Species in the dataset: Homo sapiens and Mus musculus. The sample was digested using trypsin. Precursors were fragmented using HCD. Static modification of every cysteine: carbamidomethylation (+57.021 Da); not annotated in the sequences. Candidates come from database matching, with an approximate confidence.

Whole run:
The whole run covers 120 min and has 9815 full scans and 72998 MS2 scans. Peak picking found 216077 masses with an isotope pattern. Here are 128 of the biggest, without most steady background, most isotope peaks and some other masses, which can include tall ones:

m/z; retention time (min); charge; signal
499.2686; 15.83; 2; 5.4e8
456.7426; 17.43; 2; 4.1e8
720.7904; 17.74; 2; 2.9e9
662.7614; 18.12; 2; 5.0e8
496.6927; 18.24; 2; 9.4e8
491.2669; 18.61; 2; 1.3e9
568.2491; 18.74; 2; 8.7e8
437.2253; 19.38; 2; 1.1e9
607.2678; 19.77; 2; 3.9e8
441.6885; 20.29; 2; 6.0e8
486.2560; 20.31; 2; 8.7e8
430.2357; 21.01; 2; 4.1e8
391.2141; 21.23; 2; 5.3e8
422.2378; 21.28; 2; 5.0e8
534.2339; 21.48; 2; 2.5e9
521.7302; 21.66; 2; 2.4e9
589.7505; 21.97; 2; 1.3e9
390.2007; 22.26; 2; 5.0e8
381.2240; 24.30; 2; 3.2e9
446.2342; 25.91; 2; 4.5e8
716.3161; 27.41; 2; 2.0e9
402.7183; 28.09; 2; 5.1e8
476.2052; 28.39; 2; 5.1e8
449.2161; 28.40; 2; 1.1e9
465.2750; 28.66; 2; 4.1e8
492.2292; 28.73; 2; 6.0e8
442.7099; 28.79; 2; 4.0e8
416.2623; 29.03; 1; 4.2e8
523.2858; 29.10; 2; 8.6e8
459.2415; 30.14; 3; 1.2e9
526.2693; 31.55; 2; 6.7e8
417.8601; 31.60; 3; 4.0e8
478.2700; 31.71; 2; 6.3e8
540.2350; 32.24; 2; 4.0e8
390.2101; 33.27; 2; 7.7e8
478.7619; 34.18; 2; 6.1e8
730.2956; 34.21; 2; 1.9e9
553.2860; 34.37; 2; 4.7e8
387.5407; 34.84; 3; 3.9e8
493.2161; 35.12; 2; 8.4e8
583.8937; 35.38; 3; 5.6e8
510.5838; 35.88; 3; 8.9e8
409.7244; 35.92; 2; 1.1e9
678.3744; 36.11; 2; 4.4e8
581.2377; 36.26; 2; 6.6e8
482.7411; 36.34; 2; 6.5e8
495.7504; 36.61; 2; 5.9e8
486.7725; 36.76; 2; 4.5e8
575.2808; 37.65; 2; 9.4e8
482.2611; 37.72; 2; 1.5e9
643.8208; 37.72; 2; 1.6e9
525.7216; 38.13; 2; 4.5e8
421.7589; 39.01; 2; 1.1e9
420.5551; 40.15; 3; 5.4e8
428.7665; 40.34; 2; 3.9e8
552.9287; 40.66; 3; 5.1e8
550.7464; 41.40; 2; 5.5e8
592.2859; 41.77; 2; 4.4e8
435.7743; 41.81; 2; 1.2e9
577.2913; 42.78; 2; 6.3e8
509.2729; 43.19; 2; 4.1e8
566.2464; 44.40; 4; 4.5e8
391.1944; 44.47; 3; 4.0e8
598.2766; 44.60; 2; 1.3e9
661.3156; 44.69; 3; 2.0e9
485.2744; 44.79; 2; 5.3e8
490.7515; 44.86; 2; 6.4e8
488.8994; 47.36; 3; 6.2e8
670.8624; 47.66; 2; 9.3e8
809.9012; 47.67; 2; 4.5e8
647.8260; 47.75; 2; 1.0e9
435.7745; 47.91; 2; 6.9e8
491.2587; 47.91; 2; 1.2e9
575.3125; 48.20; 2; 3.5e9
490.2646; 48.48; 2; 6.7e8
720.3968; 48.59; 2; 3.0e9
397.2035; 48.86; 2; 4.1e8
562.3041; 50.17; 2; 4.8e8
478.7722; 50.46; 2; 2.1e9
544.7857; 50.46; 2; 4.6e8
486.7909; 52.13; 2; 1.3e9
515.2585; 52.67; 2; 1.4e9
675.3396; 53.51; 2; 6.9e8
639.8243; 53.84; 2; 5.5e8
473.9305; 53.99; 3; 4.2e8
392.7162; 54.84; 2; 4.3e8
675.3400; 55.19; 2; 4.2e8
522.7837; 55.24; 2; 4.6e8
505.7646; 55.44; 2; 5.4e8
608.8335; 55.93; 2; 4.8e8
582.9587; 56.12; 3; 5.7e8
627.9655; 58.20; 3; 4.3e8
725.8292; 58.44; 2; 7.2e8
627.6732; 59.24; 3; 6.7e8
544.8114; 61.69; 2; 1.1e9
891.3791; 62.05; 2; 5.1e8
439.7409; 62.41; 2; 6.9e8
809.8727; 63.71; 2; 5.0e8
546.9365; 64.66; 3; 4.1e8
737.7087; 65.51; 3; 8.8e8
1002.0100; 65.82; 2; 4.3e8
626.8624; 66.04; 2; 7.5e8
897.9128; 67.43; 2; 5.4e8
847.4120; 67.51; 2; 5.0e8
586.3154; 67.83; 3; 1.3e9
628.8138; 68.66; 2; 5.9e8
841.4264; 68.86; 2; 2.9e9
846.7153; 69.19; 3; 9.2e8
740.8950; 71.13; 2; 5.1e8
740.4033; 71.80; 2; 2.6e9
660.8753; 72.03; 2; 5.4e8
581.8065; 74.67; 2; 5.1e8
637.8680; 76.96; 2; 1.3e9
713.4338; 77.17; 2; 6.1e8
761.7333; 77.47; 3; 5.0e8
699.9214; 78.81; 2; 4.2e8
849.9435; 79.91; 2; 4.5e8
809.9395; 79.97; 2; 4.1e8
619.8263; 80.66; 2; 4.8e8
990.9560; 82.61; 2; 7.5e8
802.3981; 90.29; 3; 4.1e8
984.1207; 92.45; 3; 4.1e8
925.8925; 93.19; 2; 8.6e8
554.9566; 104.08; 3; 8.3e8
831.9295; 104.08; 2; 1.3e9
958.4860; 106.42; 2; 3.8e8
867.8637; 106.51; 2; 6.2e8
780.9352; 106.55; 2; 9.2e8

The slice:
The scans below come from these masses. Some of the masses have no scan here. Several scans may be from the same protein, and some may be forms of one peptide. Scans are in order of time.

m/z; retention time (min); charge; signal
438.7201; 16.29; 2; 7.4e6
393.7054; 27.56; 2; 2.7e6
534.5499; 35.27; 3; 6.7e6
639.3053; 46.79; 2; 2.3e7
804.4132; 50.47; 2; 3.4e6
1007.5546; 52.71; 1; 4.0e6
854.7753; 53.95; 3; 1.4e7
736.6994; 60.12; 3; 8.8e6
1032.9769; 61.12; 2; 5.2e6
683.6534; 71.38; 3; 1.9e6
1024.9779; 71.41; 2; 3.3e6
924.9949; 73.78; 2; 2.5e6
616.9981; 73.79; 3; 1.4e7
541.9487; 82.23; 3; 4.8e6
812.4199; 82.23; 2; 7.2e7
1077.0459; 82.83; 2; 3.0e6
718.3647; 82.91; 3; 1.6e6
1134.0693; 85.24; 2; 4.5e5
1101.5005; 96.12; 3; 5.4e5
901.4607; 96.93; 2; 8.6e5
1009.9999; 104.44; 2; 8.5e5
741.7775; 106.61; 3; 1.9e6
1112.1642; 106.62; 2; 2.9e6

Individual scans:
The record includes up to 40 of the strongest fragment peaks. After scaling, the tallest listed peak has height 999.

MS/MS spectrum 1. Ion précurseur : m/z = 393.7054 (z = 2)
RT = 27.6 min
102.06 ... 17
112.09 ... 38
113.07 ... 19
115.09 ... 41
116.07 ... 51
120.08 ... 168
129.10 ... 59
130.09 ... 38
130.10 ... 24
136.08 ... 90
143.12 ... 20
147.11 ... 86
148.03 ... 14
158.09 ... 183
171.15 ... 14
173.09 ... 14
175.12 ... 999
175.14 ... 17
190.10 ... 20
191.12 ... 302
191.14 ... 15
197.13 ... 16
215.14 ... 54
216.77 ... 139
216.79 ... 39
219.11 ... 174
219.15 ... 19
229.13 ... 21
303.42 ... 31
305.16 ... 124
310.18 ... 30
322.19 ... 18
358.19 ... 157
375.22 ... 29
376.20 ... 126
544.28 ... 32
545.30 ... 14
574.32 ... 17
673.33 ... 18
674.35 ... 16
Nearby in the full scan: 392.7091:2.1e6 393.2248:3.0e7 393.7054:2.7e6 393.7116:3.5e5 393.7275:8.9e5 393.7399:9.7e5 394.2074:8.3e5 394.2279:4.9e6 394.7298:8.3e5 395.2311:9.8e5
Peptide: no peptide assigned

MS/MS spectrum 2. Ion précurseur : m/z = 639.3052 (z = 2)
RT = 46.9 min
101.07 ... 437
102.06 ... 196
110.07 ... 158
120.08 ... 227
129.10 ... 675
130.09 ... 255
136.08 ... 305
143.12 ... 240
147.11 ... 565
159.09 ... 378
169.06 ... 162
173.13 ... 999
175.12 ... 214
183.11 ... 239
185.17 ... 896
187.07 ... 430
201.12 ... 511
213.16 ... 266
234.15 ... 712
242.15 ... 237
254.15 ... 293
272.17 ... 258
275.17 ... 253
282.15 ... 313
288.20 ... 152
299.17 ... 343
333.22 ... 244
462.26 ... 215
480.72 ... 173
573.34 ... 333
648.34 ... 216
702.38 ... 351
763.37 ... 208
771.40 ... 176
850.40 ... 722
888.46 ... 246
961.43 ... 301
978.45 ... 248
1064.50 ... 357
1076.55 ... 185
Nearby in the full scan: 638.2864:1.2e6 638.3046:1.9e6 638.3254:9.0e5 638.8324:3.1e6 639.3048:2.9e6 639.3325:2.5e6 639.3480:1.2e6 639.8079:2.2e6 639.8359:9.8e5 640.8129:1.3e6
Peptide: EGLQSDWEVSK (confident)
Protein: Cadherin-17 (Cdh17, Q9R100, Mus musculus)
Annotation:
m/z 101.07: Q immonium
m/z 102.06: a1
m/z 129.10: y1-H2O
m/z 130.09: y1-NH3
m/z 147.11: y1
m/z 159.09: W immonium
m/z 169.06: b2-H2O
m/z 187.07: b2
m/z 234.15: y2
m/z 282.15: b3-H2O
m/z 299.17: GLQ internal
m/z 333.22: y3
m/z 462.26: y4
m/z 480.72: y8-H2O++
m/z 648.34: y5
m/z 763.37: y6
m/z 850.40: y7
m/z 961.43: y8-NH3
m/z 978.45: y8

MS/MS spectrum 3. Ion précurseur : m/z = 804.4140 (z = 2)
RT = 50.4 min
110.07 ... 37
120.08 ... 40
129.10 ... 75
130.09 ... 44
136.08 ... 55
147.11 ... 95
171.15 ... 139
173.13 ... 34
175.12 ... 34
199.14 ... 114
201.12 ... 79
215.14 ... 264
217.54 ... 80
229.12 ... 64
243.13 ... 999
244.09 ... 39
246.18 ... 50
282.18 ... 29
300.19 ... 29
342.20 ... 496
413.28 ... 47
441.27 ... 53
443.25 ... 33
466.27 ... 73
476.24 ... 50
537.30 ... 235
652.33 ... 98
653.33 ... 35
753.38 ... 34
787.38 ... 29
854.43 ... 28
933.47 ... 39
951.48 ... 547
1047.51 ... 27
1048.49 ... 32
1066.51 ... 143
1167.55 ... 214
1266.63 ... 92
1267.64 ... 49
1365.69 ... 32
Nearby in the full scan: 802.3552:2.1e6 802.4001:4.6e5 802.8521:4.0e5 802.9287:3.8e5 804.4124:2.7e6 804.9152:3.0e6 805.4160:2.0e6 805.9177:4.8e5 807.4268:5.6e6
Peptide: LEVVTDPTTN(+0.98)AGYVK (confident)
Protein: Cadherin-17 (Cdh17, Q9R100, Mus musculus)
Annotation:
m/z 129.10: y1-H2O
m/z 130.09: y1-NH3
m/z 136.08: Y immonium
m/z 147.11: y1
m/z 171.15: VV-CO internal
m/z 173.13: VT-CO internal
m/z 199.14: VV internal
m/z 201.12: VT internal
m/z 215.14: a2
m/z 229.12: EV internal
m/z 243.13: b2
m/z 244.09: N(+0.98)AG internal
m/z 246.18: y2
m/z 282.18: VVT-H2O internal
m/z 300.19: VVT internal
m/z 342.20: b3
m/z 413.28: a4
m/z 441.27: b4
m/z 466.27: y4
m/z 476.24: y9++
m/z 537.30: y5
m/z 652.33: y6
m/z 753.38: y7
m/z 854.43: y8
m/z 933.47: y9-H2O
m/z 951.48: y9
m/z 1048.49: y10-H2O
m/z 1066.51: y10
m/z 1167.55: y11
m/z 1266.63: y12
m/z 1365.69: y13

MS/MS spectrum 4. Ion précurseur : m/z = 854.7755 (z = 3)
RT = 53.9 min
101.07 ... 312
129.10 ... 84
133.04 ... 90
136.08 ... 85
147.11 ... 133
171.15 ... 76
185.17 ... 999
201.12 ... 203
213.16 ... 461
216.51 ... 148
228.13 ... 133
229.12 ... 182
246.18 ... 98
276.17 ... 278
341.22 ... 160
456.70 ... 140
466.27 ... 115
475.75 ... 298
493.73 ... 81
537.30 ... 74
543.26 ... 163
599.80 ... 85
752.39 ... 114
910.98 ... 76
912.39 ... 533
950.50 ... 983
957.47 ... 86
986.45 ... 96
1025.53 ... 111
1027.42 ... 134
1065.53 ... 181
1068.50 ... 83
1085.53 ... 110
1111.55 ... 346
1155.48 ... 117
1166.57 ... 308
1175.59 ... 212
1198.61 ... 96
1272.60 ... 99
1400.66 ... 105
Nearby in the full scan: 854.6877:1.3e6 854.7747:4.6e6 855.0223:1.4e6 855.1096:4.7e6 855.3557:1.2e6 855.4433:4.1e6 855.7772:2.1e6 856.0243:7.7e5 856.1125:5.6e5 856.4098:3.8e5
Compared with scan 3, this peptide measures about 954.49 Da heavier. The peaks in common include scan 3's y1, y2, y4 and y5.
Peptide: IVQGDTEGRLEVVTDPTTNAGYVK (confident)
Protein: Cadherin-17 (Cdh17, Q9R100, Mus musculus)
Annotation:
m/z 101.07: Q immonium
m/z 129.10: y1-H2O
m/z 136.08: Y immonium
m/z 147.11: y1
m/z 185.17: a2
m/z 201.12: VT internal
m/z 213.16: b2
m/z 228.13: VQ internal
m/z 229.12: EV internal
m/z 246.18: y2
m/z 341.22: b3
m/z 466.27: y4
m/z 475.75: y9++
m/z 537.30: y5
m/z 599.80: b11++
m/z 752.39: y7
m/z 950.50: y9
m/z 1025.53: y19++
m/z 1065.53: y10
m/z 1111.55: y21++
m/z 1166.57: y11
m/z 1175.59: y22++
m/z 1198.61: b11

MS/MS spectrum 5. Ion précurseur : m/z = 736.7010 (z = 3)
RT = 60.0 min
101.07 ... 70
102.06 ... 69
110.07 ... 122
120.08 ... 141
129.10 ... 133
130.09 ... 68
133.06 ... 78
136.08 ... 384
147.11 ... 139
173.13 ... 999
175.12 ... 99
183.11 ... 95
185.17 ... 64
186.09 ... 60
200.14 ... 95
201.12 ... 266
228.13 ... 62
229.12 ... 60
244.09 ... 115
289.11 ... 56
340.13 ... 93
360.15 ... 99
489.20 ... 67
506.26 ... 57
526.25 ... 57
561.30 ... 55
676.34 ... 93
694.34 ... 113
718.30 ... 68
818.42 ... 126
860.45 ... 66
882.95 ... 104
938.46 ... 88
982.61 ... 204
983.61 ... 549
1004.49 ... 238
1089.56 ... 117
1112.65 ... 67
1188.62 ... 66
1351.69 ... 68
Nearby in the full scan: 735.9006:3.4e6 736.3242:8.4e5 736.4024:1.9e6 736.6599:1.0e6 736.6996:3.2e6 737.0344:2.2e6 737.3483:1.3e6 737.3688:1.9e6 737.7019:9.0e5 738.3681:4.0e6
Peptide: SIDQEGNIYVTQALDREEK (confident)
Protein: Cadherin-17 (Cdh17, Q9R100, Mus musculus)
Annotation:
m/z 101.07: Q immonium
m/z 102.06: E immonium
m/z 129.10: y1-H2O
m/z 130.09: y1-NH3
m/z 136.08: Y immonium
m/z 147.11: y1
m/z 173.13: a2
m/z 183.11: b2-H2O
m/z 200.14: NI-CO internal
m/z 201.12: b2
m/z 228.13: NI internal
m/z 229.12: ID internal
m/z 244.09: DQ internal
m/z 561.30: y4
m/z 676.34: y11++
m/z 818.42: y14++
m/z 860.45: y7
m/z 882.95: y15++
m/z 938.46: y16-NH3++
m/z 1004.49: y17++
m/z 1089.56: y9
m/z 1188.62: y10
m/z 1351.69: y11

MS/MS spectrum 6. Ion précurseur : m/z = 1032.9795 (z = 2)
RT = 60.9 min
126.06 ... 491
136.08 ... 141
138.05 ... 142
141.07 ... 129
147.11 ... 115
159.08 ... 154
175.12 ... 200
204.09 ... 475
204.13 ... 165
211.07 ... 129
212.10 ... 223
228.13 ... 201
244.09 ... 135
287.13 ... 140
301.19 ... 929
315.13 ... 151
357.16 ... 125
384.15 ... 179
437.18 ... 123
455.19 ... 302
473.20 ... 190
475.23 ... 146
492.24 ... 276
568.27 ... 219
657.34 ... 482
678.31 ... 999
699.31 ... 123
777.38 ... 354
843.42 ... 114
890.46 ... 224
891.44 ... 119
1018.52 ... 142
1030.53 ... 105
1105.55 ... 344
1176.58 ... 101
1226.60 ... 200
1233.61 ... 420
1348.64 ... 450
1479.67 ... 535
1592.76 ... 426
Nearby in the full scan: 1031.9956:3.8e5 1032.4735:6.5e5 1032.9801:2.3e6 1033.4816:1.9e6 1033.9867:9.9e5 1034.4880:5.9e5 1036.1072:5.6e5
Peptide: unassigned

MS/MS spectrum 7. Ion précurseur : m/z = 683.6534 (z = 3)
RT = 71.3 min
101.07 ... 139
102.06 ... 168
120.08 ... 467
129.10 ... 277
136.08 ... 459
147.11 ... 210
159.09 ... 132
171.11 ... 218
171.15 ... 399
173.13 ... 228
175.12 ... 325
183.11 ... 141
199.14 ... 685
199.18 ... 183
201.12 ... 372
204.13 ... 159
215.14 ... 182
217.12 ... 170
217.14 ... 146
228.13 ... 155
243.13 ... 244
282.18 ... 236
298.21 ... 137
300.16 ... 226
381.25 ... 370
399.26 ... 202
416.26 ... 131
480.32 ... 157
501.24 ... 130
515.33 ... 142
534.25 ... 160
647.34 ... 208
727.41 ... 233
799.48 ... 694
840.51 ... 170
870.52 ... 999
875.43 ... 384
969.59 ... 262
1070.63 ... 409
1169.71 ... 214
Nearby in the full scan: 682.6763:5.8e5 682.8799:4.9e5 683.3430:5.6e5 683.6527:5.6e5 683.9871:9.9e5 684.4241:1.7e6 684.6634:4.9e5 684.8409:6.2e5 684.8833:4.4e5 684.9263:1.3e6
Peptide: APEWYIGDQNPMLNSEGK (fairly confident)
Protein: Selenoprotein P (Selenop, P70274, Mus musculus)
Annotation:
m/z 101.07: Q immonium
m/z 102.06: E immonium
m/z 129.10: y1-H2O
m/z 136.08: Y immonium
m/z 147.11: y1
m/z 159.09: W immonium
m/z 204.13: y2
m/z 534.25: y5
m/z 647.34: y6
m/z 875.43: y8
Looks chimeric with: VVVTVAGQVVGLAR [z=2] - y1 175.12, b2 199.14, b3 298.21, b4 399.26, y4 416.26, y5 515.33, y8 799.48, y9 870.52, y10 969.59, y11 1070.63

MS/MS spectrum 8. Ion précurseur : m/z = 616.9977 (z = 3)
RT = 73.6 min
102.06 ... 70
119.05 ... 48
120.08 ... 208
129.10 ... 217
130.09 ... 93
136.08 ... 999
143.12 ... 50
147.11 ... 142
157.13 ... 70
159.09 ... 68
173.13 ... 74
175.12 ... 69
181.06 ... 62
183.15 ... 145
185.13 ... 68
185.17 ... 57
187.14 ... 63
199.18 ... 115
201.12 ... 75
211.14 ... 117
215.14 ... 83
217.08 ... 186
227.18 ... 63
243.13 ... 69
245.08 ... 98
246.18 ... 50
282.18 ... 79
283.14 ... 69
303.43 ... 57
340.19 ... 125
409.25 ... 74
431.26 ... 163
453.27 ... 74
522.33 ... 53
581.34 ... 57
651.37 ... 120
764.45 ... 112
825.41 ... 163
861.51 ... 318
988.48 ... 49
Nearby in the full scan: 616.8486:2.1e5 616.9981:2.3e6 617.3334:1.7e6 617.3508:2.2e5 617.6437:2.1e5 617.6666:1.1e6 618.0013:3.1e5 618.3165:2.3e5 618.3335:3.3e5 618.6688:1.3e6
Peptide: DENGKPLAYPLEIYVK (confident)
Protein: Cadherin-17 (Cdh17, Q9R100, Mus musculus)
Annotation:
m/z 102.06: E immonium
m/z 129.10: y1-H2O
m/z 130.09: y1-NH3
m/z 136.08: Y immonium
m/z 147.11: y1
m/z 157.13: LA-CO internal
m/z 183.15: PL-CO internal
m/z 185.13: LA internal
m/z 211.14: PL internal
m/z 215.14: LE-CO internal
m/z 217.08: a2
m/z 243.13: LE internal
m/z 245.08: b2
m/z 246.18: y2
m/z 282.18: PLA internal
m/z 340.19: PLE internal
m/z 409.25: y3
m/z 431.26: y7++
m/z 453.27: PLEI internal
m/z 522.33: y4
m/z 651.37: y5
m/z 764.45: y6
m/z 825.41: b8
m/z 861.51: y7

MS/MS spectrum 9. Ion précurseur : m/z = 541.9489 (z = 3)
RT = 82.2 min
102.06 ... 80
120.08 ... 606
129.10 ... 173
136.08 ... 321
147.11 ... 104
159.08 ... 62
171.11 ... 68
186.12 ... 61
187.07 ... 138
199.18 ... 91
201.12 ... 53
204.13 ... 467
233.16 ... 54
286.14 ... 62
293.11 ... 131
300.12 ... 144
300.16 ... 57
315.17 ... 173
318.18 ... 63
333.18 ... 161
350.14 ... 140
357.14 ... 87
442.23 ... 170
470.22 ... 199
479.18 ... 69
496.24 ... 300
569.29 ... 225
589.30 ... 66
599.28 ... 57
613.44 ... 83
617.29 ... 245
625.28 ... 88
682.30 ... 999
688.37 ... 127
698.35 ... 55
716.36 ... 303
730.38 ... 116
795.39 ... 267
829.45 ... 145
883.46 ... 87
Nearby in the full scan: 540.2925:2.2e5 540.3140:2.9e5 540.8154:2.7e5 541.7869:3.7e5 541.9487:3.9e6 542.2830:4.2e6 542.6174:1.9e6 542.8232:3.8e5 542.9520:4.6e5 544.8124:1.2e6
Peptide: VPSDGLFLIGEYEGK (confident)
Protein: Cadherin-17 (Cdh17, Q9R100, Mus musculus)
Annotation:
m/z 102.06: E immonium
m/z 120.08: F immonium
m/z 129.10: y1-H2O
m/z 136.08: Y immonium
m/z 147.11: y1
m/z 159.08: GE-CO internal
m/z 171.11: GL internal
m/z 186.12: y2-H2O
m/z 187.07: GE internal
m/z 204.13: y2
m/z 286.14: DGL internal
m/z 293.11: EY internal
m/z 300.12: PSD internal
m/z 300.16: IGE internal
m/z 315.17: y3-H2O
m/z 318.18: GLF internal
m/z 333.18: y3
m/z 350.14: GEY internal
m/z 357.14: PSDG internal
m/z 470.22: PSDGL internal
m/z 479.18: GEYE internal
m/z 496.24: y4
m/z 569.29: b6
m/z 617.29: PSDGLF internal
m/z 625.28: y5
m/z 682.30: y6
m/z 688.37: a7
m/z 698.35: b7-H2O
m/z 716.36: b7
m/z 795.39: y7
m/z 829.45: b8

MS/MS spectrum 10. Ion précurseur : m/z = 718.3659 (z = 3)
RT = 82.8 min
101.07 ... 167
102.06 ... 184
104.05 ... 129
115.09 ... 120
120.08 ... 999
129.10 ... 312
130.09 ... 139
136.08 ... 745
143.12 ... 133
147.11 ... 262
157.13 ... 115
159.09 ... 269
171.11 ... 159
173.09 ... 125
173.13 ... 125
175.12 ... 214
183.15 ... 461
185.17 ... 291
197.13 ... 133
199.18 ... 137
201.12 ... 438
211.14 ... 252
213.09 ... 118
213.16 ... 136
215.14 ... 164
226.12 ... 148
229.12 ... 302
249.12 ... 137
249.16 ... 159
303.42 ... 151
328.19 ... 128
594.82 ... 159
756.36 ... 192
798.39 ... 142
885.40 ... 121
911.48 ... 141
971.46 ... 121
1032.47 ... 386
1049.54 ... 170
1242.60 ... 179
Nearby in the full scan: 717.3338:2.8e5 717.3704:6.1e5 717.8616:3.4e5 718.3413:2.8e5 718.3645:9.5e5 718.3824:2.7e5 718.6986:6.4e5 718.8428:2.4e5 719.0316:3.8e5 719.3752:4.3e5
Peptide: VIDINDQIPIFETSNYGSK (fairly confident)
Protein: Cadherin-17 (Cdh17, Q9R100, Mus musculus)
Annotation:
m/z 101.07: Q immonium
m/z 102.06: E immonium
m/z 120.08: F immonium
m/z 129.10: y1-H2O
m/z 130.09: y1-NH3
m/z 136.08: Y immonium
m/z 147.11: y1
m/z 183.15: IP-CO internal
m/z 185.17: a2
m/z 201.12: ID-CO internal
m/z 211.14: IP internal
m/z 213.16: b2
m/z 229.12: ID internal
m/z 328.19: b3
m/z 756.36: y7
m/z 798.39: b7
m/z 885.40: y8
m/z 911.48: b8
m/z 1032.47: y9
m/z 1242.60: y11

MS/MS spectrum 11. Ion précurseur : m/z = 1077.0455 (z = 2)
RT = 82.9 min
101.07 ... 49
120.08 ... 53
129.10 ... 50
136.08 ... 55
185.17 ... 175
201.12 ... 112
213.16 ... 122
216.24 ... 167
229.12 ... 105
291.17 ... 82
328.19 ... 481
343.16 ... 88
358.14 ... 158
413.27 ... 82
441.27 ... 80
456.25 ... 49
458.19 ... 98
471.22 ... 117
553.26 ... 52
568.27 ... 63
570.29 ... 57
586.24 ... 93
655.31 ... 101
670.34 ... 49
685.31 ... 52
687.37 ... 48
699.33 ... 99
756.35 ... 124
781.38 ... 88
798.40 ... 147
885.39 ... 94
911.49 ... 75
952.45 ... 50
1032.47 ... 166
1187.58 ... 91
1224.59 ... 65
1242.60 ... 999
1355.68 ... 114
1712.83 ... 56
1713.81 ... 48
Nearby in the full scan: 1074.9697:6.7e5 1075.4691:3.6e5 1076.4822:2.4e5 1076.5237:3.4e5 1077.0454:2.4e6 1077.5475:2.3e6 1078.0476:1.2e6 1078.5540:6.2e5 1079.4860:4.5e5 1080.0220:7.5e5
Same neutral mass as scan 10, in a different charge state and at about the same time. Shared peaks include scan 10's b2, b3, b7, b8, y7, y8, y9 and y11.
Peptide: VIDINDQIPIFETSNYGSK (confident)
Protein: Cadherin-17 (Cdh17, Q9R100, Mus musculus)
Annotation:
m/z 101.07: Q immonium
m/z 120.08: F immonium
m/z 129.10: y1-H2O
m/z 136.08: Y immonium
m/z 185.17: a2
m/z 201.12: ID-CO internal
m/z 213.16: b2
m/z 229.12: ID internal
m/z 291.17: y3
m/z 328.19: b3
m/z 343.16: DIN internal
m/z 358.14: NDQ internal
m/z 413.27: a4
m/z 441.27: b4
m/z 456.25: IDIN internal
m/z 458.19: DIND internal
m/z 471.22: INDQ internal
m/z 568.27: y5
m/z 655.31: y6
m/z 670.34: b6
m/z 756.35: y7
m/z 781.38: b7-NH3
m/z 798.40: b7
m/z 885.39: y8
m/z 911.49: b8
m/z 1032.47: y9
m/z 1224.59: y11-H2O
m/z 1242.60: y11
m/z 1355.68: y12
m/z 1712.83: y15

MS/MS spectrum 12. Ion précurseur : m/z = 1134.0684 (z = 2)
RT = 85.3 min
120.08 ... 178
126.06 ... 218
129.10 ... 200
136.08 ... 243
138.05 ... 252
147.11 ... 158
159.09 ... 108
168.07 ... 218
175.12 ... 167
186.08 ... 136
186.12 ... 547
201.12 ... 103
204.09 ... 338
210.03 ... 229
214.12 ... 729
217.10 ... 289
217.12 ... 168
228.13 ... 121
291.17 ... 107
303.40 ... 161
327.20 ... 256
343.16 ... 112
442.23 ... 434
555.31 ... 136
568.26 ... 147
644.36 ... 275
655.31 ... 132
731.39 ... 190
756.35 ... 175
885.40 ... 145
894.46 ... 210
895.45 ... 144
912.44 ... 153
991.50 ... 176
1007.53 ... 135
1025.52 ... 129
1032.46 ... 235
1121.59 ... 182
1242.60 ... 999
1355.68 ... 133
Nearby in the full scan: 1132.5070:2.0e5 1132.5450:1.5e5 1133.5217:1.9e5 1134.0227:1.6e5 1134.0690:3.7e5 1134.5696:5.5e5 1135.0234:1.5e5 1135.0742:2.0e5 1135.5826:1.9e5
Against scan 11, this peptide measures about 114.05 Da heavier. Recurring here: scan 11's y3, y6, y7, y8, y9, y11 and y12. Shifted by that mass: that scan's b2 to 327.20 (b3 here), b3 to 442.23 (b4 here), b4 to 555.31 (b5 here), b7 to 912.44 (b8 here).
Peptide: NVIDINDQIPIFETSNYGSK (confident)
Protein: Cadherin-17 (Cdh17, Q9R100, Mus musculus)
Annotation:
m/z 120.08: F immonium
m/z 129.10: y1-H2O
m/z 136.08: Y immonium
m/z 147.11: y1
m/z 186.12: a2
m/z 214.12: b2
m/z 217.12: y2-NH3
m/z 228.13: IN internal
m/z 291.17: y3
m/z 327.20: b3
m/z 343.16: DIN internal
m/z 442.23: b4
m/z 555.31: b5
m/z 655.31: y6
m/z 756.35: y7
m/z 885.40: y8
m/z 912.44: b8
m/z 1032.46: y9
m/z 1242.60: y11
m/z 1355.68: y12

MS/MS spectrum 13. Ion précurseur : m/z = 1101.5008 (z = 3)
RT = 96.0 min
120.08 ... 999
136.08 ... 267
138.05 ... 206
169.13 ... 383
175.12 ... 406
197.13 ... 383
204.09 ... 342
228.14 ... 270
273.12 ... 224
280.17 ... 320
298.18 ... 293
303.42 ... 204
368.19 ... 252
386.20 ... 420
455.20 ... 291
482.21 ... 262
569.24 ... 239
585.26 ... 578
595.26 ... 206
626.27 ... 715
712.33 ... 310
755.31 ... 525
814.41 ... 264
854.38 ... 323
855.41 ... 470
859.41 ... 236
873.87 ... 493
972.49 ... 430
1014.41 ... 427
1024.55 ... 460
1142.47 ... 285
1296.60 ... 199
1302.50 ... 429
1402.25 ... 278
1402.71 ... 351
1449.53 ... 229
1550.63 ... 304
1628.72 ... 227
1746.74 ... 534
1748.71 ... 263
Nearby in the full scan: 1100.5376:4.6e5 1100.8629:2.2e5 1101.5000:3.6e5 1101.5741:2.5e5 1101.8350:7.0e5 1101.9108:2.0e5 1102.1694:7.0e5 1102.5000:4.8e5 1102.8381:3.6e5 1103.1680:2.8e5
Peptide: INDGGQPPMEGTVFLPVTFCQCVEGSCFR (confident)
Protein: Cadherin-17 (Cdh17, Q9R100, Mus musculus)
Annotation:
m/z 120.08: F immonium
m/z 169.13: PV-CO internal
m/z 175.12: y1
m/z 197.13: PV internal
m/z 228.14: b2
m/z 280.17: PVT-H2O internal
m/z 298.18: PVT internal
m/z 482.21: y3
m/z 569.24: y4
m/z 585.26: b6
m/z 626.27: y5
m/z 755.31: y6
m/z 854.38: y7
m/z 873.87: y14++
m/z 1014.41: y8
m/z 1142.47: y9
m/z 1296.60: b13
m/z 1302.50: y10
m/z 1550.63: y12
m/z 1746.74: y14

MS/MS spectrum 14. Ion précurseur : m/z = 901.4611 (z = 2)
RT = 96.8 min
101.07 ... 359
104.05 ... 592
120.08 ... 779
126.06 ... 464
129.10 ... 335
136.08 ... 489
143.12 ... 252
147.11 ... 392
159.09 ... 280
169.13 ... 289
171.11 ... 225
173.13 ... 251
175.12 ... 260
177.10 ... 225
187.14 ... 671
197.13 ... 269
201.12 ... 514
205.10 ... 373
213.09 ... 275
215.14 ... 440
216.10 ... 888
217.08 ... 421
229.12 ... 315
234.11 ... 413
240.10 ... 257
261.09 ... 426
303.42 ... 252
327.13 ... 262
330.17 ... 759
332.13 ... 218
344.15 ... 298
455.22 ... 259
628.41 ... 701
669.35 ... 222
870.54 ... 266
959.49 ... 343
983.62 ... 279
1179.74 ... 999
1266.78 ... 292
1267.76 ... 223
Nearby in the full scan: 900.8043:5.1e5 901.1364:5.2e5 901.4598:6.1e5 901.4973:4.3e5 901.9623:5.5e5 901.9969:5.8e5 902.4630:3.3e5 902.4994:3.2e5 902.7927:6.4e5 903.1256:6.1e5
Peptide: TIDIEPDIETLLSQQS (leaning)
Protein: Glutathione peroxidase 1 (Gpx1, P11352, Mus musculus), if the peptide is right
Annotation:
m/z 101.07: Q immonium
m/z 187.14: a2
m/z 197.13: b2-H2O
m/z 215.14: b2
m/z 216.10: y2-H2O
m/z 217.08: y2-NH3
m/z 234.11: y2
m/z 330.17: b3
m/z 344.15: y3-H2O
m/z 455.22: DIEP internal
m/z 669.35: b6

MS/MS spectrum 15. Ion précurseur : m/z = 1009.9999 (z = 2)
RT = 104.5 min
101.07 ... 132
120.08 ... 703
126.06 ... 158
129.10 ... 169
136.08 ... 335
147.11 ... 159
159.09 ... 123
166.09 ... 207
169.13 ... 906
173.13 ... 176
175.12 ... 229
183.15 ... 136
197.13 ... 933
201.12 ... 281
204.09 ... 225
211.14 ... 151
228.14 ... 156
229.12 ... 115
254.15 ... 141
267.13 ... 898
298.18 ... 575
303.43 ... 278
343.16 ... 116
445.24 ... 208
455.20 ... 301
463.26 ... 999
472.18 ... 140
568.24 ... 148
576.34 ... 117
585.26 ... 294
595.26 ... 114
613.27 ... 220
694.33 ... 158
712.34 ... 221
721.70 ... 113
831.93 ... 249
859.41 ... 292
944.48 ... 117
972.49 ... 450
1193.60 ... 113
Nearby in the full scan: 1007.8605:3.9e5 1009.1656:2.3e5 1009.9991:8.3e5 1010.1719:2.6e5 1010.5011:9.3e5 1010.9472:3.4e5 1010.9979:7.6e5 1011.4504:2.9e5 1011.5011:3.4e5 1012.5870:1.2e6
Compared with scan 13, this peptide measures about 1283.50 Da lighter. The peaks in common include scan 13's b2 and b6. Shifted by that mass: scan 13's y12 to 267.13 (y2 here), y14 to 463.26 (y4 here).
Peptide: INDGGQPPMEGTVFLPVTF (fairly confident)
Protein: Cadherin-17 (Cdh17, Q9R100, Mus musculus)
Annotation:
m/z 101.07: Q immonium
m/z 120.08: F immonium
m/z 166.09: y1
m/z 228.14: b2
m/z 267.13: y2
m/z 298.18: PVT internal
m/z 343.16: b3
m/z 445.24: y4-H2O
m/z 463.26: y4
m/z 568.24: b6-NH3
m/z 576.34: y5
m/z 585.26: b6
m/z 613.27: PPMEGT internal

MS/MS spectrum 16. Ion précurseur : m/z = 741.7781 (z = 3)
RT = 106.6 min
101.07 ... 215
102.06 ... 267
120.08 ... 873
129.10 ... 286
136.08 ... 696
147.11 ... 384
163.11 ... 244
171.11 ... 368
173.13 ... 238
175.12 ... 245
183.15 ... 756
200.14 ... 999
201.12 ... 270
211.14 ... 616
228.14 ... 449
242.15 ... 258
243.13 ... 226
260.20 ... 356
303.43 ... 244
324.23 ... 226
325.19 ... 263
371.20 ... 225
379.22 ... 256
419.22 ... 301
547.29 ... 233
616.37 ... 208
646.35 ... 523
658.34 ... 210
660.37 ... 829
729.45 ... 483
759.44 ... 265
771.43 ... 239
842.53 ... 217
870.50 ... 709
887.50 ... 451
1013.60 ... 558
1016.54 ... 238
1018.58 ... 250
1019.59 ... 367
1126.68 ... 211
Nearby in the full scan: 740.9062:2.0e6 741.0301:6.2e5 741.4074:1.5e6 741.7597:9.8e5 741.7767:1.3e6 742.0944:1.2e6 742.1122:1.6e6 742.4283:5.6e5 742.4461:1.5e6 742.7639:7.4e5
Peptide: NLPPGPTPLPIIGNILQLDLK (confident)
Protein: unspecific monooxygenase (Cyp2c65, Q148B1, Mus musculus)
Annotation:
m/z 101.07: Q immonium
m/z 129.10: y1-H2O
m/z 147.11: y1
m/z 200.14: a2
m/z 228.14: b2
m/z 260.20: y2
m/z 324.23: LPI internal
m/z 325.19: b3
m/z 547.29: PPGPTP internal
m/z 616.37: y5
m/z 729.45: y6
m/z 887.50: b9
m/z 1013.60: y9
m/z 1126.68: y10

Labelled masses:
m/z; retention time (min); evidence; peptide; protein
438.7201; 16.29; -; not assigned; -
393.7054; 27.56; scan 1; not assigned; -
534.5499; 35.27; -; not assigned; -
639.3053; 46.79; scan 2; EGLQSDWEVSK; Cdh17
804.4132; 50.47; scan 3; LEVVTDPTTN(+0.98)AGYVK; Cdh17
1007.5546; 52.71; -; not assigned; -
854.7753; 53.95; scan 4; IVQGDTEGRLEVVTDPTTNAGYVK; Cdh17
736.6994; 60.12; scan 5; SIDQEGNIYVTQALDREEK; Cdh17
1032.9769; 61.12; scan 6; not assigned; -
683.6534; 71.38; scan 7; APEWYIGDQNPMLNSEGK; Selenop
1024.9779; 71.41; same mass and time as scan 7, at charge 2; APEWYIGDQNPMLNSEGK; Selenop
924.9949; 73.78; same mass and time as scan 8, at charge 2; DENGKPLAYPLEIYVK; Cdh17
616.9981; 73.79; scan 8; DENGKPLAYPLEIYVK; Cdh17
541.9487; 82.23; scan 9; VPSDGLFLIGEYEGK; Cdh17
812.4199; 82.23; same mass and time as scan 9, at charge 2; VPSDGLFLIGEYEGK; Cdh17
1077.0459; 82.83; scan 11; VIDINDQIPIFETSNYGSK; Cdh17
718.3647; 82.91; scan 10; VIDINDQIPIFETSNYGSK; Cdh17
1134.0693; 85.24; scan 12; NVIDINDQIPIFETSNYGSK; Cdh17
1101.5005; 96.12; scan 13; INDGGQPPMEGTVFLPVTFCQCVEGSCFR; Cdh17
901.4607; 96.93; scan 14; TIDIEPDIETLLSQQS (uncertain); Gpx1, if the peptide is right
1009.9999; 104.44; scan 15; INDGGQPPMEGTVFLPVTF; Cdh17
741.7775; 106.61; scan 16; NLPPGPTPLPIIGNILQLDLK; Cyp2c65
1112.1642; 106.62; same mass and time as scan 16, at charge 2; NLPPGPTPLPIIGNILQLDLK; Cyp2c65

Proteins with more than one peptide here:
- Scans 2, 3, 4, 5, 8, 9, 10, 11, 12, 13 and 15: 10 peptides of Cadherin-17 (Cdh17, Q9R100, Mus musculus). These scans cover residues 284-302, 313-328, 387-401, 437-456, 490-513, 709-719 and 745-773 of its 827 residues.